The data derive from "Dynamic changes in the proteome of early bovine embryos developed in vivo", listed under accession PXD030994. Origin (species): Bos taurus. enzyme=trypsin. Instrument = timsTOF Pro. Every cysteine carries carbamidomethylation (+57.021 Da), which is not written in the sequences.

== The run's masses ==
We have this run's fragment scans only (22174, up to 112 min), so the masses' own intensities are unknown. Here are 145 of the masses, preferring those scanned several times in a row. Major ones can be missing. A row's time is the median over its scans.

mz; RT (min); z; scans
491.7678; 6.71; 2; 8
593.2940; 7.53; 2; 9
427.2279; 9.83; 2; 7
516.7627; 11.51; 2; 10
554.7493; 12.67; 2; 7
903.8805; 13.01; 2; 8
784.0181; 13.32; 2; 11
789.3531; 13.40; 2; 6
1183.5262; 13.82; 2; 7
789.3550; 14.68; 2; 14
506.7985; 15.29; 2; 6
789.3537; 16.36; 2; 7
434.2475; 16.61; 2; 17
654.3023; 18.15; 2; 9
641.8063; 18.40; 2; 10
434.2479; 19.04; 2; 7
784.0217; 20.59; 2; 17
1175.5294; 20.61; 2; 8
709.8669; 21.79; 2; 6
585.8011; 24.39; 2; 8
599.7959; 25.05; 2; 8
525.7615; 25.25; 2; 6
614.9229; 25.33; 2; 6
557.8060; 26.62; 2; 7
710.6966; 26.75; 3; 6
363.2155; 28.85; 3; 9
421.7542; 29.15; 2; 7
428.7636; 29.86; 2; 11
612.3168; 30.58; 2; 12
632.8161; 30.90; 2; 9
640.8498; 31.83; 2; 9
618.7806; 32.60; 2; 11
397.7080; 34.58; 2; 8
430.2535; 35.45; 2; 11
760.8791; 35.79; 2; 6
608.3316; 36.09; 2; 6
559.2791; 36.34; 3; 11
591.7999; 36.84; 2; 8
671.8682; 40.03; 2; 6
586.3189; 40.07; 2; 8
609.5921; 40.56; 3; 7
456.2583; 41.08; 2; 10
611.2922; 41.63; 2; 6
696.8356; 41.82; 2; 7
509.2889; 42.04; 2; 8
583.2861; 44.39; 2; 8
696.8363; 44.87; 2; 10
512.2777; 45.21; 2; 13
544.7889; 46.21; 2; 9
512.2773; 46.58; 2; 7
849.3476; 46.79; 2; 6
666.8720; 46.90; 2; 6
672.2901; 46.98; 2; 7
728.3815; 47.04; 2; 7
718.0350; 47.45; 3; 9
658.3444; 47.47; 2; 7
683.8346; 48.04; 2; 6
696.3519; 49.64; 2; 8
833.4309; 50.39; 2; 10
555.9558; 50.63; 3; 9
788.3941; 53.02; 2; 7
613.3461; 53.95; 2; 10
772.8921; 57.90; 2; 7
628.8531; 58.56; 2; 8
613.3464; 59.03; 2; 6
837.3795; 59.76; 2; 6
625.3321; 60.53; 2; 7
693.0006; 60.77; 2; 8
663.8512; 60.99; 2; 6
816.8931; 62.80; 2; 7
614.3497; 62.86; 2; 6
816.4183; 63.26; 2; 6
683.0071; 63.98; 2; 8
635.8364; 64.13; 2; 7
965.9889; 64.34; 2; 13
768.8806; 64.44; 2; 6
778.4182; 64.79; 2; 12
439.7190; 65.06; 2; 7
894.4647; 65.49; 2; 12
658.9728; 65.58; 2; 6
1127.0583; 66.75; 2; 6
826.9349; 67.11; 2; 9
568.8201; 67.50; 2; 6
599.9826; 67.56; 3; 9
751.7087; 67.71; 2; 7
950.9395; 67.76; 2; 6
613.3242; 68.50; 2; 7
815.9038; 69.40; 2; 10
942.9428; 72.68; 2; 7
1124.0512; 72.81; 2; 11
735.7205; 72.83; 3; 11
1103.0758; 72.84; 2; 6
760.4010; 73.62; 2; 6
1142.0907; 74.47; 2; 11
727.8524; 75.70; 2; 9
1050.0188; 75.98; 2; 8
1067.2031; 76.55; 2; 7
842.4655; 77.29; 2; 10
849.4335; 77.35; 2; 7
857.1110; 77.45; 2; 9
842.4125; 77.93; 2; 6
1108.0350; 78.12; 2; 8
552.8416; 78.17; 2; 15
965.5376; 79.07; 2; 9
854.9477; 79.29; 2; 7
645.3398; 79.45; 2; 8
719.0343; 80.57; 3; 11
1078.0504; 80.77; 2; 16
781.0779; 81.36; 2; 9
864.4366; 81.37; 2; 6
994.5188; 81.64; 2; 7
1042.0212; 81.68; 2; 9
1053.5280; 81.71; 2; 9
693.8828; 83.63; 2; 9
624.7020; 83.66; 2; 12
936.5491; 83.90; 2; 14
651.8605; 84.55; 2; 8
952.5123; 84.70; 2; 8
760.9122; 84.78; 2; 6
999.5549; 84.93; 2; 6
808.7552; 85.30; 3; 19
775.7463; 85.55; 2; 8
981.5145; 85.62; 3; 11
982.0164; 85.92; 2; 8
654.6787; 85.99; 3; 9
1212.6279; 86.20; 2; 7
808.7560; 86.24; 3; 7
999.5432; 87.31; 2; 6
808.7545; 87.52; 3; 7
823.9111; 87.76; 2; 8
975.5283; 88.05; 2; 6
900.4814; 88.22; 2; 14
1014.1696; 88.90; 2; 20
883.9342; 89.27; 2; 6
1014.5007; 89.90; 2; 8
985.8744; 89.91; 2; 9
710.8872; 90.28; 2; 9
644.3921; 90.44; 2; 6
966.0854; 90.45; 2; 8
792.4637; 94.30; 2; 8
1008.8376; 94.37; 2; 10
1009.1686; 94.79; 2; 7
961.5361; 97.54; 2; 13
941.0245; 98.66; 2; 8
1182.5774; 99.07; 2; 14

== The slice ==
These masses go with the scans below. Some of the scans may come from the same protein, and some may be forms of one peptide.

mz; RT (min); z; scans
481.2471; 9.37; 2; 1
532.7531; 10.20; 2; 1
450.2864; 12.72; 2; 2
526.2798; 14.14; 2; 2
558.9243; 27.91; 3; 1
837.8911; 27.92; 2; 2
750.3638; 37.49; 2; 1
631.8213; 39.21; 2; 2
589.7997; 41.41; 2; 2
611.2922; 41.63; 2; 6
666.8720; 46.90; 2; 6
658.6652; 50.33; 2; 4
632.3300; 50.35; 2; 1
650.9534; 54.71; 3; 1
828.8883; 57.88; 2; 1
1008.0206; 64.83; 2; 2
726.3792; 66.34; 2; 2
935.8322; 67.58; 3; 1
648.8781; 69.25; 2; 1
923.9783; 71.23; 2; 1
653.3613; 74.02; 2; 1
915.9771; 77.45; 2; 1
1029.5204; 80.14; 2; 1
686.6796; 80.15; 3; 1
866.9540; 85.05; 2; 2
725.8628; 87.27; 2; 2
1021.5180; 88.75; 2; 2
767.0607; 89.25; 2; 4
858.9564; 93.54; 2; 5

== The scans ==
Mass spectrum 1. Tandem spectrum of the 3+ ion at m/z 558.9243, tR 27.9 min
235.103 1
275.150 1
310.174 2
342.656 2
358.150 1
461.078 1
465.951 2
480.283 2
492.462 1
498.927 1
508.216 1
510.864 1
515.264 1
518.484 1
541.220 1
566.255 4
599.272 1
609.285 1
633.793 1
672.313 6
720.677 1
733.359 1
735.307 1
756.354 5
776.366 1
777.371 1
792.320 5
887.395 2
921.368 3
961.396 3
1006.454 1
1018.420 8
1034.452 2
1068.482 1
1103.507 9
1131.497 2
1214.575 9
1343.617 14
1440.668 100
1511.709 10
What each peak is: 310.174 = y_2+ +YK | 480.283 = y_4+ +GI | 1214.575 = y_10+ | 1343.617 = y_11+ +E | 672.313 = y_11++ | 1440.668 = y_12+ +P | 1511.709 = y_13+ +A | 756.354 = y_13++ | 235.103 = b_2+ +YA | 599.272 = y_10-NH3++
Top candidate: YAPEEGNRYDGIYK
Confidence in the match: fairly confident, 90%

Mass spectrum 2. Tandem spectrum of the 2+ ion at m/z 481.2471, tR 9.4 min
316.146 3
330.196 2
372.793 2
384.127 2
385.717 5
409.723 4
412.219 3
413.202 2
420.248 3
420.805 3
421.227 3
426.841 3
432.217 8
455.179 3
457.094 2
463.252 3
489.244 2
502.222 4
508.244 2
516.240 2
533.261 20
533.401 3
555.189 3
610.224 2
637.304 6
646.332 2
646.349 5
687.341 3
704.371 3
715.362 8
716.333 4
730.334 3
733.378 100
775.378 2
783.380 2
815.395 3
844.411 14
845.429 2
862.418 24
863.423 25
What each peak is: 432.217 = y_3+ +QER | 533.261 = y_4+ +T | 646.349 = y_5+ +L | 733.378 = y_6+ +S | 862.418 = y_7+ +E | 316.146 = b_3+ +VES | 516.240 = y_4-NH3+ | 715.362 = y_6-H2O+ | 844.411 = y_7-H2O+ | 863.423 = y_7+ isotope
Top candidate: VESLTQER
Confidence in the match: confident, 99%

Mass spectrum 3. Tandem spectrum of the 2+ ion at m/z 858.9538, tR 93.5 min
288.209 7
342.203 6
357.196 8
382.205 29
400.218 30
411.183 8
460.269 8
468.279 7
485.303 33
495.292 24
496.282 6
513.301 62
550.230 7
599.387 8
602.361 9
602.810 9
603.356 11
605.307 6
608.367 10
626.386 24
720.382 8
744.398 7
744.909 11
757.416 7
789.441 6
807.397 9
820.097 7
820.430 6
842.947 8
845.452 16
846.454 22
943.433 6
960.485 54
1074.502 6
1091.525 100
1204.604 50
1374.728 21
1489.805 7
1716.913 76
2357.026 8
What each peak is: 602.361 = y_5+ | 845.452 = y_7+ +GW | 960.485 = y_8+ +D | 1091.525 = y_9+ +M | 1204.604 = y_10+ +I | 602.810 = y_10++ | 1374.728 = y_12+ +GL | 744.398 = y_13++ +L | 400.218 = b_4+ | 513.301 = b_5+ +L | 626.386 = b_6+ +I | 757.416 = b_7+ +M | 1074.502 = y_9-NH3+ | 382.205 = b_4-H2O+ | 495.292 = b_5-H2O+ | 496.282 = b_5-NH3+ | 608.367 = b_6-H2O+ | 485.303 = a_5+ | 1716.913 = precursor+
Top candidate: TQLGLIMDGWNSLIR
Confidence in the match: confident, 99%

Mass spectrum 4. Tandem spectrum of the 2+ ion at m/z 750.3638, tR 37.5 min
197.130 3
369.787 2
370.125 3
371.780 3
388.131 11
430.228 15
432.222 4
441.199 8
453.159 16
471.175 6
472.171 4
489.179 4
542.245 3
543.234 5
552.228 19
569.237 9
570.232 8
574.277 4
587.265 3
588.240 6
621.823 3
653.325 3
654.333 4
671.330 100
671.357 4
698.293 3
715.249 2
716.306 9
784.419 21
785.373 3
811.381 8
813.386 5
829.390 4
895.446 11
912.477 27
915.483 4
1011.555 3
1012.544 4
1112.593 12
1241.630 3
What each peak is: 430.228 = y_4+ | 574.277 = y_6+ +GS | 671.330 = y_7+ +P | 784.419 = y_8+ +L | 912.477 = y_9+ +Q | 1011.555 = y_10+ +V | 1112.593 = y_11+ +T | 1241.630 = y_12+ +E | 388.131 = b_3+ +EEE | 489.179 = b_4+ +T | 588.240 = b_5+ +V | 716.306 = b_6+ +Q | 829.390 = b_7+ +L | 653.325 = y_7-H2O+ | 895.446 = y_9-NH3+ | 370.125 = b_3-H2O+ | 471.175 = b_4-H2O+ | 570.232 = b_5-H2O+ | 698.293 = b_6-H2O+ | 811.381 = b_7-H2O+
Top candidate: EEETVQLPGSPEGK
Confidence in the match: confident, 99%

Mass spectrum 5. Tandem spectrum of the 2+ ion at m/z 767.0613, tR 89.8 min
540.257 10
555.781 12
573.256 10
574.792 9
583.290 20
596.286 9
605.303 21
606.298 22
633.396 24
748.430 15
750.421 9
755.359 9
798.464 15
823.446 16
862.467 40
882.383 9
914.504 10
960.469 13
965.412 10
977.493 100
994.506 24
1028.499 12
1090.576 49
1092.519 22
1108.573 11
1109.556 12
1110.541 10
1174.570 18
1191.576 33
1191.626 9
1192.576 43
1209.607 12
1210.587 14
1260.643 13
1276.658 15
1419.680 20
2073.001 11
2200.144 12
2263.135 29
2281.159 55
What each peak is: no ion series assigned
Top candidate: unknown
Seems to contain ions of: IITHPNFNGNTLDNDIM(ox)LIK, 3+, precursor 767.06. Ions: 633.396 = y_5+ | 748.430 = y_6+ | 823.446 = b_7+ | 862.467 = y_7+ | 977.493 = y_8+ | 994.506 = b_9+ | 1090.576 = y_9+ | 1191.626 = y_10+ | 1209.607 = b_11+ | 2073.001 = y_18+

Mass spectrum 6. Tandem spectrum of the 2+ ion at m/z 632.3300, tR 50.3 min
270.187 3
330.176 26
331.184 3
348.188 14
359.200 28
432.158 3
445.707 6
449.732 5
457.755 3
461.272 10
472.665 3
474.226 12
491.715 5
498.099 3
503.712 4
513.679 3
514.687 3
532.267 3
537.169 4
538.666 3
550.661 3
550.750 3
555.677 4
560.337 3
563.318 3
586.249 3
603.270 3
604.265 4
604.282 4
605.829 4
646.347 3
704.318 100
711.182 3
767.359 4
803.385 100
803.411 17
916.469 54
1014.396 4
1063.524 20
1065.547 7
What each peak is: 359.200 = y_3+ +PSR | 474.226 = y_4+ +D | 603.270 = y_5+ +E | 704.318 = y_6+ +T | 803.385 = y_7+ +V | 916.469 = y_8+ +L | 1063.524 = y_9+ +F | 532.267 = y_9++ | 348.188 = b_3+ +VTF | 461.272 = b_4+ +L | 560.337 = b_5+ +V | 586.249 = y_5-NH3+ | 449.732 = y_8-H2O++ | 330.176 = b_3-H2O+
Top candidate: VTFLVTEDPSR
Confidence in the match: confident, 99%

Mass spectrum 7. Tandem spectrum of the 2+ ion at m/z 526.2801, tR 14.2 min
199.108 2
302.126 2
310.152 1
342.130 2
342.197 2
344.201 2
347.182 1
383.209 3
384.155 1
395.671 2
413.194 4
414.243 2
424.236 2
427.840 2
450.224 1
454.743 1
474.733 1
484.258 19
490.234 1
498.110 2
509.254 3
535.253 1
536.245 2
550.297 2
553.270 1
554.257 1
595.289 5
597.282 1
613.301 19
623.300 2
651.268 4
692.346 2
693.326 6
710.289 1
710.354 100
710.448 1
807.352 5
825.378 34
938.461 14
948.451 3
What each peak is: 383.209 = y_3+ +AHR | 484.258 = y_4+ +T | 613.301 = y_5+ +E | 710.354 = y_6+ +P | 825.378 = y_7+ +D | 413.194 = y_7++ | 938.461 = y_8+ +L | 342.197 = b_3+ +LLD | 595.289 = y_5-H2O+ | 692.346 = y_6-H2O+ | 693.326 = y_6-NH3+ | 536.245 = int(PETAH)
Top candidate: LLDPETAHR
Confidence in the match: confident, 99%

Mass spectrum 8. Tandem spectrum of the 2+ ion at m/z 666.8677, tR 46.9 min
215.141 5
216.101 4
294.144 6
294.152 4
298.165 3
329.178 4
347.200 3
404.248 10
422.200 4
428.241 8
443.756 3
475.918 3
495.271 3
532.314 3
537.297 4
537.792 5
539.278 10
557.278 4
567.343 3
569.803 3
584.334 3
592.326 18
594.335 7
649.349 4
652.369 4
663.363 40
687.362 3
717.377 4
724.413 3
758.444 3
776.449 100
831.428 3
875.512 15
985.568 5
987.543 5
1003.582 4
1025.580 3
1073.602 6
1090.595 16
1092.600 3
What each peak is: 404.248 = y_4+ | 592.326 = y_6+ +TS | 663.363 = y_7+ +A | 776.449 = y_8+ +L | 875.512 = y_9+ +V | 1003.582 = y_10+ +Q | 1090.595 = y_11+ +S | 758.444 = y_8-H2O+ | 985.568 = y_10-H2O+ | 537.297 = y_11-NH3++ | 539.278 = b_5-H2O+ | 652.369 = b_6-H2O+ | 215.141 = a_2+ | 329.178 = int(ISQ)
Top candidate: EISQVLATSGSLK
Confidence in the match: confident, 99%

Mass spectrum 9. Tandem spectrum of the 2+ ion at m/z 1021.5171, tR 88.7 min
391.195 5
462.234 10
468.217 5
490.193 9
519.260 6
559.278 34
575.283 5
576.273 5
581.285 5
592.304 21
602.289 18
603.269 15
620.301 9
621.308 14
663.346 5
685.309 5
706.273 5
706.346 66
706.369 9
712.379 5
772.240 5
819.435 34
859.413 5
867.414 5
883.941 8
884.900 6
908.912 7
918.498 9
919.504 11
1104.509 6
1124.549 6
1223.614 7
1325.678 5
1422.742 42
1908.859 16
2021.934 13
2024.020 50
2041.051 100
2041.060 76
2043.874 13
What each peak is: 559.278 = y_5+ | 706.346 = y_6+ +F | 819.435 = y_7+ +I | 918.498 = y_8+ +V | 1325.678 = y_11+ +MYL | 663.346 = y_11++ | 1422.742 = y_12+ +P | 391.195 = b_3+ +YIN | 462.234 = b_4+ +A | 519.260 = b_5+ +G | 620.301 = b_6+ +T | 1124.549 = b_10+ | 1223.614 = b_11+ +V | 602.289 = b_6-H2O+ | 603.269 = b_6-NH3+ | 592.304 = a_6+
Top candidate: YINAGTPMYLVIFPEGTR
Confidence in the match: confident, 99%

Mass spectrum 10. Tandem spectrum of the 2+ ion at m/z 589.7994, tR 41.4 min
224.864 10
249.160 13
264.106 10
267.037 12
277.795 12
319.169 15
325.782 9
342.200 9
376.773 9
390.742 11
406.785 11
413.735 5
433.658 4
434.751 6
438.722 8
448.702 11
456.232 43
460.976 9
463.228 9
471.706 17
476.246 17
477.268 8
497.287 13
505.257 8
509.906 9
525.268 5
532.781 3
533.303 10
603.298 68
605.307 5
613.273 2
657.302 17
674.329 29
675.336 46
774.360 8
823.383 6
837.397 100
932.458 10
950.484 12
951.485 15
What each peak is: 319.169 = y_3+ +GSR | 456.232 = y_4+ +H | 603.298 = y_5+ +F | 674.329 = y_6+ +A | 837.397 = y_7+ +Y | 950.484 = y_8+ +I | 342.200 = b_3+ +DLI | 505.257 = b_4+ +Y | 657.302 = y_6-NH3+ | 932.458 = y_8-H2O+ | 477.268 = a_4+
Top candidate: DLIYAFHGSR
Confidence in the match: confident, 99%

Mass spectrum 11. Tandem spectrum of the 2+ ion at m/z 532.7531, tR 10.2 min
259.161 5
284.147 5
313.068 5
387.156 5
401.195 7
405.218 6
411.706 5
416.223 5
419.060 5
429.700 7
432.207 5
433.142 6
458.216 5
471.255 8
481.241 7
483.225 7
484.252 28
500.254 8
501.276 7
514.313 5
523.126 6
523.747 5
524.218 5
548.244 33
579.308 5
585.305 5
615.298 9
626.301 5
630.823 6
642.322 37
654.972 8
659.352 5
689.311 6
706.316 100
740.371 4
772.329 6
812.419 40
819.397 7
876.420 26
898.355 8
What each peak is: 548.244 = y_4+ | 706.316 = y_6+ +GT | 819.397 = y_7+ +L | 876.420 = y_8+ +G | 484.252 = y_4-CH4SO+ | 642.322 = y_6-CH4SO+ | 401.195 = y_7-H2O++ | 523.747 = precursor-H2O++
Top candidate: TSGLGTPEM(ox)R
Confidence in the match: fairly confident, 90%

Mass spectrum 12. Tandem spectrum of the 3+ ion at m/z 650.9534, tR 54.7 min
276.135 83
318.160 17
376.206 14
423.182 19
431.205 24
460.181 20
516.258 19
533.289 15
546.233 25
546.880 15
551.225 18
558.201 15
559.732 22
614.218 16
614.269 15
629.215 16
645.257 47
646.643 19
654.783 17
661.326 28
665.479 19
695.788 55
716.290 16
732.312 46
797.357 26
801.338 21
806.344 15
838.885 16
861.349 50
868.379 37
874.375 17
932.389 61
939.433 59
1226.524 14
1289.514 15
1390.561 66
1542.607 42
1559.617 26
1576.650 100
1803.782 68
What each peak is: 431.205 = y_3+ +HM(ox)K | 546.233 = y_4+ +D | 732.312 = y_5+ +W | 861.349 = y_6+ +E | 932.389 = y_7+ +A | 1289.514 = y_11+ | 645.257 = y_11++ | 1390.561 = y_12+ +T | 695.788 = y_12++ | 1576.650 = y_13+ +W | 1803.782 = y_16+ +GAV | 276.135 = b_3+ +FGA | 797.357 = y_6-CH4SO+ | 939.433 = y_8-CH4SO+ | 1559.617 = y_13-NH3+ | 460.181 = int(WTGD)
Top candidate: FGAVWTGDNAAEWDHM(ox)K
Confidence in the match: confident, 99%

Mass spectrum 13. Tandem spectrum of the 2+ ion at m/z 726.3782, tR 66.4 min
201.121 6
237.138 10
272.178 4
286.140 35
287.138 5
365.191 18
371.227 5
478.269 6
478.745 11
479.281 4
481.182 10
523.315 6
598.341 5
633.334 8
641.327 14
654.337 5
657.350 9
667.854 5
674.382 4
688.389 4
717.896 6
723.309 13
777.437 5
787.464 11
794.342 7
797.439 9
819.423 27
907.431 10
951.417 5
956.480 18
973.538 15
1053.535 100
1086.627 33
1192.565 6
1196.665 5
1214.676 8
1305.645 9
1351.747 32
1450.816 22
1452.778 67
What each peak is: 688.389 = y_6+ | 819.423 = y_7+ +M | 956.480 = y_8+ +H | 478.745 = y_8++ | 1053.535 = y_9+ +P | 641.327 = y_11++ +DI | 286.140 = b_3+ +AVD | 633.334 = b_6+ +IPH | 1192.565 = b_11+ | 1305.645 = b_12+ +L | 478.269 = b_5-H2O+ | 481.182 = int(PHMD) | 723.309 = int(PHMDIE)
Top candidate: AVDIPHMDIEALK
Confidence in the match: confident, 99%
Probably mixed in: VHQLWLSVEALR, 2+, precursor 725.91. Ions: 365.191 = b_3+ | 674.382 = y_6+ | 777.437 = b_6+ | 787.464 = y_7+ | 973.538 = y_8+ | 1086.627 = y_9+ | 1351.747 = y_11+

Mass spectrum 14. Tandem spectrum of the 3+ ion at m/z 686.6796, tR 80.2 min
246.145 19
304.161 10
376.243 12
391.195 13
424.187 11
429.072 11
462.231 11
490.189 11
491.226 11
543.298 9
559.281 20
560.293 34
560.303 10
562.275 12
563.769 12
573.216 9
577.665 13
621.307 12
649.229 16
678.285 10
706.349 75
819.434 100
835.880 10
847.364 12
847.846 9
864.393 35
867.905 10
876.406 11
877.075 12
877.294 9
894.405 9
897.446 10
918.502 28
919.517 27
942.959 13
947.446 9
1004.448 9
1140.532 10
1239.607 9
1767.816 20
Relative to scan 9, this peptide measures about 16.00 Da heavier. Shared peaks include scan 9's b_3+, b_4+, y_5+, y_6+, y_7+ and y_8+. Moved by the same mass: that scan's b_10+ to 1140.532, b_11+ to 1239.607.
What each peak is: 559.281 = y_5+ | 706.349 = y_6+ +F | 819.434 = y_7+ +I | 918.502 = y_8+ +V | 391.195 = b_3+ +YIN | 462.231 = b_4+ +A | 864.393 = b_8+ | 1140.532 = b_10+ +YL | 1239.607 = b_11+ +V | 847.364 = b_8-NH3+ | 424.187 = int(M(ox)YL)
Top candidate: YINAGTPM(ox)YLVIFPEGTR
Confidence in the match: fairly confident, 90%

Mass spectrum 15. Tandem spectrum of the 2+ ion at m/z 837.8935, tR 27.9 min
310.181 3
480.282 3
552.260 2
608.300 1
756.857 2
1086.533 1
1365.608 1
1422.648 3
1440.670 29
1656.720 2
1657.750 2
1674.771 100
Same neutral mass as scan 1, in a different charge state and at about the same time. Recurring here: that scan's y_2+, y_4+ and y_12+.
What each peak is: 310.181 = y_2+ +YK | 480.282 = y_4+ +GI | 1440.670 = y_12+ | 1365.608 = b_12+ | 1422.648 = y_12-H2O+ | 1674.771 = precursor+
Top candidate: YAPEEGNRYDGIYK
Confidence in the match: tentative, 60%
Close rivals: something else, tentative, 40%

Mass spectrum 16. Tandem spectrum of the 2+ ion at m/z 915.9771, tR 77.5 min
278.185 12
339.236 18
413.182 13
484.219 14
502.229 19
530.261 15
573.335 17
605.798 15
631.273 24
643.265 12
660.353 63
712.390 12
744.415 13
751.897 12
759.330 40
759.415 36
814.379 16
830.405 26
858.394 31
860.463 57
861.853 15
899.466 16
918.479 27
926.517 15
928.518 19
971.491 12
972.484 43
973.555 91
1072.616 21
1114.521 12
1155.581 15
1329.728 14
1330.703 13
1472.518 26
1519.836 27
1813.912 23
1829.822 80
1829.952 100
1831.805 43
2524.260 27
What each peak is: 573.335 = y_5+ | 660.353 = y_6+ +S | 759.415 = y_7+ +V | 860.463 = y_8+ +T | 973.555 = y_9+ +L | 1072.616 = y_10+ +V | 1329.728 = y_12+ +EQ | 502.229 = b_4+ | 631.273 = b_5+ +E | 759.330 = b_6+ +Q | 858.394 = b_7+ +V | 971.491 = b_8+ +L | 339.236 = y_3-H2O+ | 484.219 = b_4-H2O+ | 830.405 = a_7+
Top candidate: MQLEEQVLTVSSEIPK
Confidence in the match: confident, 99%

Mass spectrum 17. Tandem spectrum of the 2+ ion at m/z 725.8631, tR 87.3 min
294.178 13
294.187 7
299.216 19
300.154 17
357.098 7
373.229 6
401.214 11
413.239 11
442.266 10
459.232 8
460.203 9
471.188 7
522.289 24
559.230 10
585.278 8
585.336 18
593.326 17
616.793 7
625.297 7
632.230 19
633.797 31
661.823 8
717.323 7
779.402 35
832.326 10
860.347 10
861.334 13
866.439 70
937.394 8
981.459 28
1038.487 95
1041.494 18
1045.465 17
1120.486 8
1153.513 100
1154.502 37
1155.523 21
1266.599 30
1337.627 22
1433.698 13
What each peak is: 294.178 = y_2+ +FK | 522.289 = y_4+ +DI | 593.326 = y_5+ +A | 779.402 = y_6+ +W | 866.439 = y_7+ +S | 981.459 = y_8+ +D | 1038.487 = y_9+ +G | 1153.513 = y_10+ +D | 1266.599 = y_11+ +L | 633.797 = y_11++ | 1337.627 = y_12+ +A | 413.239 = b_4+ | 585.278 = b_6+ +GD | 625.297 = y_11-NH3++ | 300.154 = int(ALD)
Top candidate: LALDGDSWADIFK
Confidence in the match: confident, 99%

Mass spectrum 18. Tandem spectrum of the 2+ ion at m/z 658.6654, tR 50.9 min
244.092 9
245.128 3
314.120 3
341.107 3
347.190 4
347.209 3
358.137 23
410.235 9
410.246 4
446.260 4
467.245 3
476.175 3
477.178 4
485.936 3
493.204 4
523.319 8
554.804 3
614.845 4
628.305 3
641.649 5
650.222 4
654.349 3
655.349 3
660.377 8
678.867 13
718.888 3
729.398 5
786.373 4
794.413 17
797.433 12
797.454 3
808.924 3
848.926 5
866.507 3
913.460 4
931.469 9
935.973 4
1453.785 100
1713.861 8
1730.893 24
What each peak is: no ion series assigned
Top candidate: unassigned

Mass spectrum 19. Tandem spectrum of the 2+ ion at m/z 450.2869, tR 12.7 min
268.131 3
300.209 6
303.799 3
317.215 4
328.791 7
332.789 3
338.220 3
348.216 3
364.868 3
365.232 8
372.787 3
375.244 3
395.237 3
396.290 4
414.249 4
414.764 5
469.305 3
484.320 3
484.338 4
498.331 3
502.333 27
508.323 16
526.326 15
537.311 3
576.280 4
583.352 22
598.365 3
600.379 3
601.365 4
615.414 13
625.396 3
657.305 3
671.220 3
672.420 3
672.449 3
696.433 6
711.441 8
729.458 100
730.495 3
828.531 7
What each peak is: 317.215 = y_3+ +LGK | 502.333 = y_5+ +GK | 615.414 = y_6+ +L | 672.449 = y_7+ +G | 729.458 = y_8+ +G | 365.232 = y_8++ | 828.531 = y_9+ +V | 414.764 = y_9++ | 583.352 = b_7+ | 696.433 = b_8+ +L
Top candidate: AVGGLGKLGK
Confidence in the match: confident, 99%

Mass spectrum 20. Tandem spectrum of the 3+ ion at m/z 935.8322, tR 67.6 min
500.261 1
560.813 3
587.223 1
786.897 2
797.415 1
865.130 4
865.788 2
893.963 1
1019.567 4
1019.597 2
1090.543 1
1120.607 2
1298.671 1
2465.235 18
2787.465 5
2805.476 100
What each peak is: 1019.567 = y_8+ | 560.813 = y_9++ +T | 2465.235 = y_22+ | 786.897 = b_15++ | 893.963 = b_17++ +LT | 2805.476 = precursor+
Top candidate: VLKPSDSAEAVEAFQLTPQQQHLIR
Confidence in the match: tentative, 60%
Close rivals: something else, tentative, 40%

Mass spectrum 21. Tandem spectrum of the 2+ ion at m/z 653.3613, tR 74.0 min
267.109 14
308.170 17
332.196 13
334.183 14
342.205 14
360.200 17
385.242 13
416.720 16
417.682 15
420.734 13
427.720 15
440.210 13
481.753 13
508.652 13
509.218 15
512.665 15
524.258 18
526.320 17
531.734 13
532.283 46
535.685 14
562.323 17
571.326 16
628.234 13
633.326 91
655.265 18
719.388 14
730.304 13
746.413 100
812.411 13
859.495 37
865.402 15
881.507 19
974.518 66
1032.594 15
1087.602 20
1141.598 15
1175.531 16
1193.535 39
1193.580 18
What each peak is: 360.200 = y_3+ +QGR | 532.283 = y_5+ +AT | 633.326 = y_6+ +T | 746.413 = y_7+ +L | 859.495 = y_8+ +I | 974.518 = y_9+ +D | 1087.602 = y_10+ +L | 332.196 = b_3+ +FAL | 308.170 = y_6-H2O++
Top candidate: FALDILTATQGR
Confidence in the match: confident, 99%

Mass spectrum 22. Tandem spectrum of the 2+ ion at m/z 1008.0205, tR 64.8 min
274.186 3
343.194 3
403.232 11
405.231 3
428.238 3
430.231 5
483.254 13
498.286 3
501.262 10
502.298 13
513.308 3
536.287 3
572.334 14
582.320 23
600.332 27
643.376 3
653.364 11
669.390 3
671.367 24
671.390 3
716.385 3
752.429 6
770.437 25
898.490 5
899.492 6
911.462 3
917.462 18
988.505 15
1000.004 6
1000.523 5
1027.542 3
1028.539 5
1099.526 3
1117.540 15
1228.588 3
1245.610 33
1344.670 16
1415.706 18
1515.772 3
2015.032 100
What each peak is: 274.186 = y_2+ +VR | 403.232 = y_3+ +E | 502.298 = y_4+ +V | 716.385 = y_6+ +DV | 917.462 = y_8+ +NS | 988.505 = y_9+ +A | 1117.540 = y_10+ +E | 1245.610 = y_11+ +Q | 1344.670 = y_12+ +V | 1415.706 = y_13+ +A | 430.231 = b_5+ | 501.262 = b_6+ +A | 600.332 = b_7+ +V | 671.367 = b_8+ +A | 770.437 = b_9+ +V | 898.490 = b_10+ +Q | 1027.542 = b_11+ +E | 1099.526 = y_10-H2O+ | 1228.588 = y_11-NH3+ | 483.254 = b_6-H2O+ | 582.320 = b_7-H2O+ | 653.364 = b_8-H2O+ | 752.429 = b_9-H2O+ | 572.334 = a_7+ | 643.376 = a_8+ | 2015.032 = precursor+ | 343.194 = int(GLTA)
Top candidate: GTGLTAVAVQEANSDVVEVR
Confidence in the match: confident, 99%

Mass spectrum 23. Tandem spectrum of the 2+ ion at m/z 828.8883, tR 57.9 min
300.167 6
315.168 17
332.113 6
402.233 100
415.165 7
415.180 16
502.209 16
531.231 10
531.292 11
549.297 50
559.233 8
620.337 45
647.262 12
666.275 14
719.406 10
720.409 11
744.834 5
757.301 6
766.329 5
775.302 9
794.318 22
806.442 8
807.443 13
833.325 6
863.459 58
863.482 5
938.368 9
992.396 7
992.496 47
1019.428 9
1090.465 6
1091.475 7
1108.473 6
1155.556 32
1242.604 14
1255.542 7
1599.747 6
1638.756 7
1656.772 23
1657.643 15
What each peak is: 402.233 = y_4+ | 549.297 = y_5+ +F | 620.337 = y_6+ +A | 719.406 = y_7+ +V | 806.442 = y_8+ +S | 863.459 = y_9+ +G | 992.496 = y_10+ +E | 1155.556 = y_11+ +Y | 1242.604 = y_12+ +S | 1599.747 = y_15+ +LED | 415.180 = b_4+ | 502.209 = b_5+ +S | 794.318 = b_7+ +YE | 938.368 = b_9+ +GS | 1108.473 = b_11+ +VA | 1255.542 = b_12+ +F | 531.292 = y_5-H2O+ | 647.262 = b_6-H2O+ | 833.325 = b_8-H2O+ | 1019.428 = b_10-H2O+ | 1090.465 = b_11-H2O+ | 1656.772 = precursor+ | 1091.475 = b_11-H2O+ isotope
Top candidate: GLEDSYEGSVAFPTGK
Confidence in the match: confident, 99%

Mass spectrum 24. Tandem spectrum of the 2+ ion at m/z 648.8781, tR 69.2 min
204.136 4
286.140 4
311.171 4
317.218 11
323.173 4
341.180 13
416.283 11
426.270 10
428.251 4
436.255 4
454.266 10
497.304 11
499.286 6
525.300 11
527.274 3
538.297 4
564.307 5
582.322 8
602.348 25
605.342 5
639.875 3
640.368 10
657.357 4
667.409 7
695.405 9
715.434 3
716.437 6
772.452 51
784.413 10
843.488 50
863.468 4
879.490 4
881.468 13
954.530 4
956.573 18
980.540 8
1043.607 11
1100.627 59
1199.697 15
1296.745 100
What each peak is: no ion series assigned
Top candidate: no reliable match

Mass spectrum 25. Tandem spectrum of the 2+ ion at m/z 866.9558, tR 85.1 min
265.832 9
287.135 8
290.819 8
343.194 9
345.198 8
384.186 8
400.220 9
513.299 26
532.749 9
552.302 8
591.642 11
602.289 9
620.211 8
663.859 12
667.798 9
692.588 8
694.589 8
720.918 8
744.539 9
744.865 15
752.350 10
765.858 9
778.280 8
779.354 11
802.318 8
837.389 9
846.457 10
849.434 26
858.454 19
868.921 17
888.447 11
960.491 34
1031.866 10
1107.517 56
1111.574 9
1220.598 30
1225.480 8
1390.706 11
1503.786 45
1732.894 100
Against scan 3, this peptide measures about 16.00 Da heavier. Recurring here: scan 3's b_4+, b_5+ and y_8+. Shifted by that mass: scan 3's y_9+ to 1107.517, y_10+ to 1220.598, y_12+ to 1390.706.
What each peak is: 960.491 = y_8+ | 1107.517 = y_9+ +M(ox) | 1220.598 = y_10+ +I | 1390.706 = y_12+ +GL | 1503.786 = y_13+ +L | 343.194 = b_3+ +TQL | 400.220 = b_4+ +G | 513.299 = b_5+ +L | 888.447 = b_8+ +IM(ox)D | 602.289 = y_10-NH3++ | 1732.894 = precursor+
Top candidate: TQLGLIM(ox)DGWNSLIR
Confidence in the match: confident, 99%

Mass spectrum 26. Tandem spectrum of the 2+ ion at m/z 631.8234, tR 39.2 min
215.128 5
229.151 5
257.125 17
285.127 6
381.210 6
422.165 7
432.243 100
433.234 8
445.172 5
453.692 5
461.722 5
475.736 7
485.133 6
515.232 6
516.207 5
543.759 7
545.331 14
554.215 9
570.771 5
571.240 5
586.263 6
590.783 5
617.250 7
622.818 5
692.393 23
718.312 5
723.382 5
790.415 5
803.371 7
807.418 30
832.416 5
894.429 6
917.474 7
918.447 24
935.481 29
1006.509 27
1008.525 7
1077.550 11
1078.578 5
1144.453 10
What each peak is: 432.243 = y_4+ | 545.331 = y_5+ +L | 692.393 = y_6+ +F | 807.418 = y_7+ +D | 935.481 = y_8+ +Q | 1006.509 = y_9+ +A | 1077.550 = y_10+ +A | 257.125 = b_3+ +ANA | 571.240 = b_6+ +AQD | 718.312 = b_7+ +F | 917.474 = y_8-H2O+ | 918.447 = y_8-NH3+ | 554.215 = b_6-NH3+ | 622.818 = precursor-H2O++
Top candidate: ANAAQDFLPTSK
Confidence in the match: confident, 99%

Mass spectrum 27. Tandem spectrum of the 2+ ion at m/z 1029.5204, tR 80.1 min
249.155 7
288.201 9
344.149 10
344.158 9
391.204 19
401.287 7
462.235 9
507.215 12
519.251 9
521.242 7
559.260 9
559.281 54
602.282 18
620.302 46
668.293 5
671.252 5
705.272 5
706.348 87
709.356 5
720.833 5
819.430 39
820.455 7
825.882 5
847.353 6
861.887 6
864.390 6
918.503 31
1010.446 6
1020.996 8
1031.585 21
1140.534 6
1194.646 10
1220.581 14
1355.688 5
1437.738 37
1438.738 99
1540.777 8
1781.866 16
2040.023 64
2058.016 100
The same neutral mass as scan 14, in a different charge state and at about the same time. Recurring here: that scan's b_4+, b_8+, b_10+, y_5+, y_6+, y_7+ and y_8+.
What each peak is: 559.281 = y_5+ | 706.348 = y_6+ +F | 819.430 = y_7+ +I | 918.503 = y_8+ +V | 1031.585 = y_9+ +L | 1194.646 = y_10+ +Y | 1438.738 = y_12+ +PM(ox) | 1781.866 = y_16+ | 462.235 = b_4+ | 519.251 = b_5+ +G | 620.302 = b_6+ +T | 864.390 = b_8+ +PM(ox) | 1140.534 = b_10+ +YL | 847.353 = b_8-NH3+ | 249.155 = a_2+ | 1020.996 = precursor-NH3++ | 344.158 = int(NAGT) | 521.242 = int(PM(ox)YL)
Top candidate: YINAGTPM(ox)YLVIFPEGTR
Confidence in the match: confident, 99%

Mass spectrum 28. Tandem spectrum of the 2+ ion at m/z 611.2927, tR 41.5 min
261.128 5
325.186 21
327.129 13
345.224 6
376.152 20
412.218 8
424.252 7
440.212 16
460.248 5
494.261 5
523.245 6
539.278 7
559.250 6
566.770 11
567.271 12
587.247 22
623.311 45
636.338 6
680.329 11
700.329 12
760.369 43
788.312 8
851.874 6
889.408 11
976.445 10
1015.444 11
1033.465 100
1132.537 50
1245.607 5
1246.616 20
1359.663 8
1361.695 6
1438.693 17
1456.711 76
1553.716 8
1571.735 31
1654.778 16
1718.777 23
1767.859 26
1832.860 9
What each peak is: no ion series assigned
Top candidate: no confident match
Seems to contain ions of: IM(ox)DPNIVGSEHYDVAR, 3+, precursor 611.29. Ions: 261.128 = b_2+ | 345.224 = y_3+ | 376.152 = b_3+ | 460.248 = y_4+ | 587.247 = b_5+ | 623.311 = y_5+ | 700.329 = b_6+ | 760.369 = y_6+ | 976.445 = y_8+ | 1033.465 = y_9+ | 1132.537 = y_10+ | 1359.663 = y_12+ | 1456.711 = y_13+ | 1571.735 = y_14+ | 1718.777 = y_15+

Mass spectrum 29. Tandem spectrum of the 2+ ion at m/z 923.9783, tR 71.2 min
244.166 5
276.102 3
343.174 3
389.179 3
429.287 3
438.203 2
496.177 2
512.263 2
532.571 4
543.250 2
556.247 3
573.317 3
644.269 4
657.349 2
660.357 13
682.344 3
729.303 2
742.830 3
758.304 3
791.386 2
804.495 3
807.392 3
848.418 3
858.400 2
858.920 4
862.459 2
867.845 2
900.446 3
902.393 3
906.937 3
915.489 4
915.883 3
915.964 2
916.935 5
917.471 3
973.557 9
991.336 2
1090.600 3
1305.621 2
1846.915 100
What each peak is: 244.166 = y_2+ +PK | 660.357 = y_6+ | 973.557 = y_9+ +LTV | 276.102 = b_2+ +M(ox)Q | 758.304 = b_6-NH3+
Top candidate: M(ox)QLEEQVLTVSSEIPK
Confidence in the match: fairly confident, 90%

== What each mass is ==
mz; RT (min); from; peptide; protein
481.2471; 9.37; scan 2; VESLTQER; VWA7
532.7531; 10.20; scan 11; TSGLGTPEM(ox)R; NLRP13
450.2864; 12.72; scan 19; AVGGLGKLGK; DCD of Homo sapiens, a contaminant
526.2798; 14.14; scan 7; LLDPETAHR; DHODH
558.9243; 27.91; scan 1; YAPEEGNRYDGIYK; UHRF2
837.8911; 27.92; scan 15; YAPEEGNRYDGIYK (uncertain); UHRF2, if the peptide is right
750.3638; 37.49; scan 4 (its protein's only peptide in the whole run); EEETVQLPGSPEGK; MGC140461 protein (A4IF76) (rests on one peptide)
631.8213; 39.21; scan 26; ANAAQDFLPTSK; VWA7
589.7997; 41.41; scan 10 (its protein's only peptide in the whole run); DLIYAFHGSR; PARP16 (rests on one peptide)
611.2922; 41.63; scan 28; no label; -
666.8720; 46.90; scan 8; EISQVLATSGSLK; NLRP5
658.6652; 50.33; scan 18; no label; -
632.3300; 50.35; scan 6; VTFLVTEDPSR; VWA7
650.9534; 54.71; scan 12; FGAVWTGDNAAEWDHM(ox)K; GANAB
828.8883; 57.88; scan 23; GLEDSYEGSVAFPTGK; PLBD2
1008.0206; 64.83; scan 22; GTGLTAVAVQEANSDVVEVR; SUSD2
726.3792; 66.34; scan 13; AVDIPHMDIEALK; RPL10A
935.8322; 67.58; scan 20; VLKPSDSAEAVEAFQLTPQQQHLIR (uncertain); UHRF2, if the peptide is right
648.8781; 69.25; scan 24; no label; -
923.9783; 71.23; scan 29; M(ox)QLEEQVLTVSSEIPK; RINT1
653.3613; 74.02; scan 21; FALDILTATQGR; a variant or close relative of Envelope protein syncytin-rum1 (A0ABI0P474)
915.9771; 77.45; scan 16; MQLEEQVLTVSSEIPK; RINT1
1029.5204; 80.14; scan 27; YINAGTPM(ox)YLVIFPEGTR; AGPAT5
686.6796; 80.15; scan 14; YINAGTPM(ox)YLVIFPEGTR; AGPAT5
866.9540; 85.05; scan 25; TQLGLIM(ox)DGWNSLIR; SACM1L
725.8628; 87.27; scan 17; LALDGDSWADIFK; PLBD2
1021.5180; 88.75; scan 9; YINAGTPMYLVIFPEGTR; AGPAT5
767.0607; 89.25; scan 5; no label; -
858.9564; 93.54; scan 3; TQLGLIMDGWNSLIR; SACM1L

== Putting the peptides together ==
- Scans 2, 6 and 26: 3 peptides of von Willebrand factor A domain-containing protein 7 (VWA7, Q0V8J4). These scans cover residues 111-122, 430-437 and 441-451 of its 891 residues.
- Scans 17 and 23: 2 peptides of Putative phospholipase B-like 2 (PLBD2, Q2KIY5). These scans cover residues 191-206 and 355-367 of its 589 residues.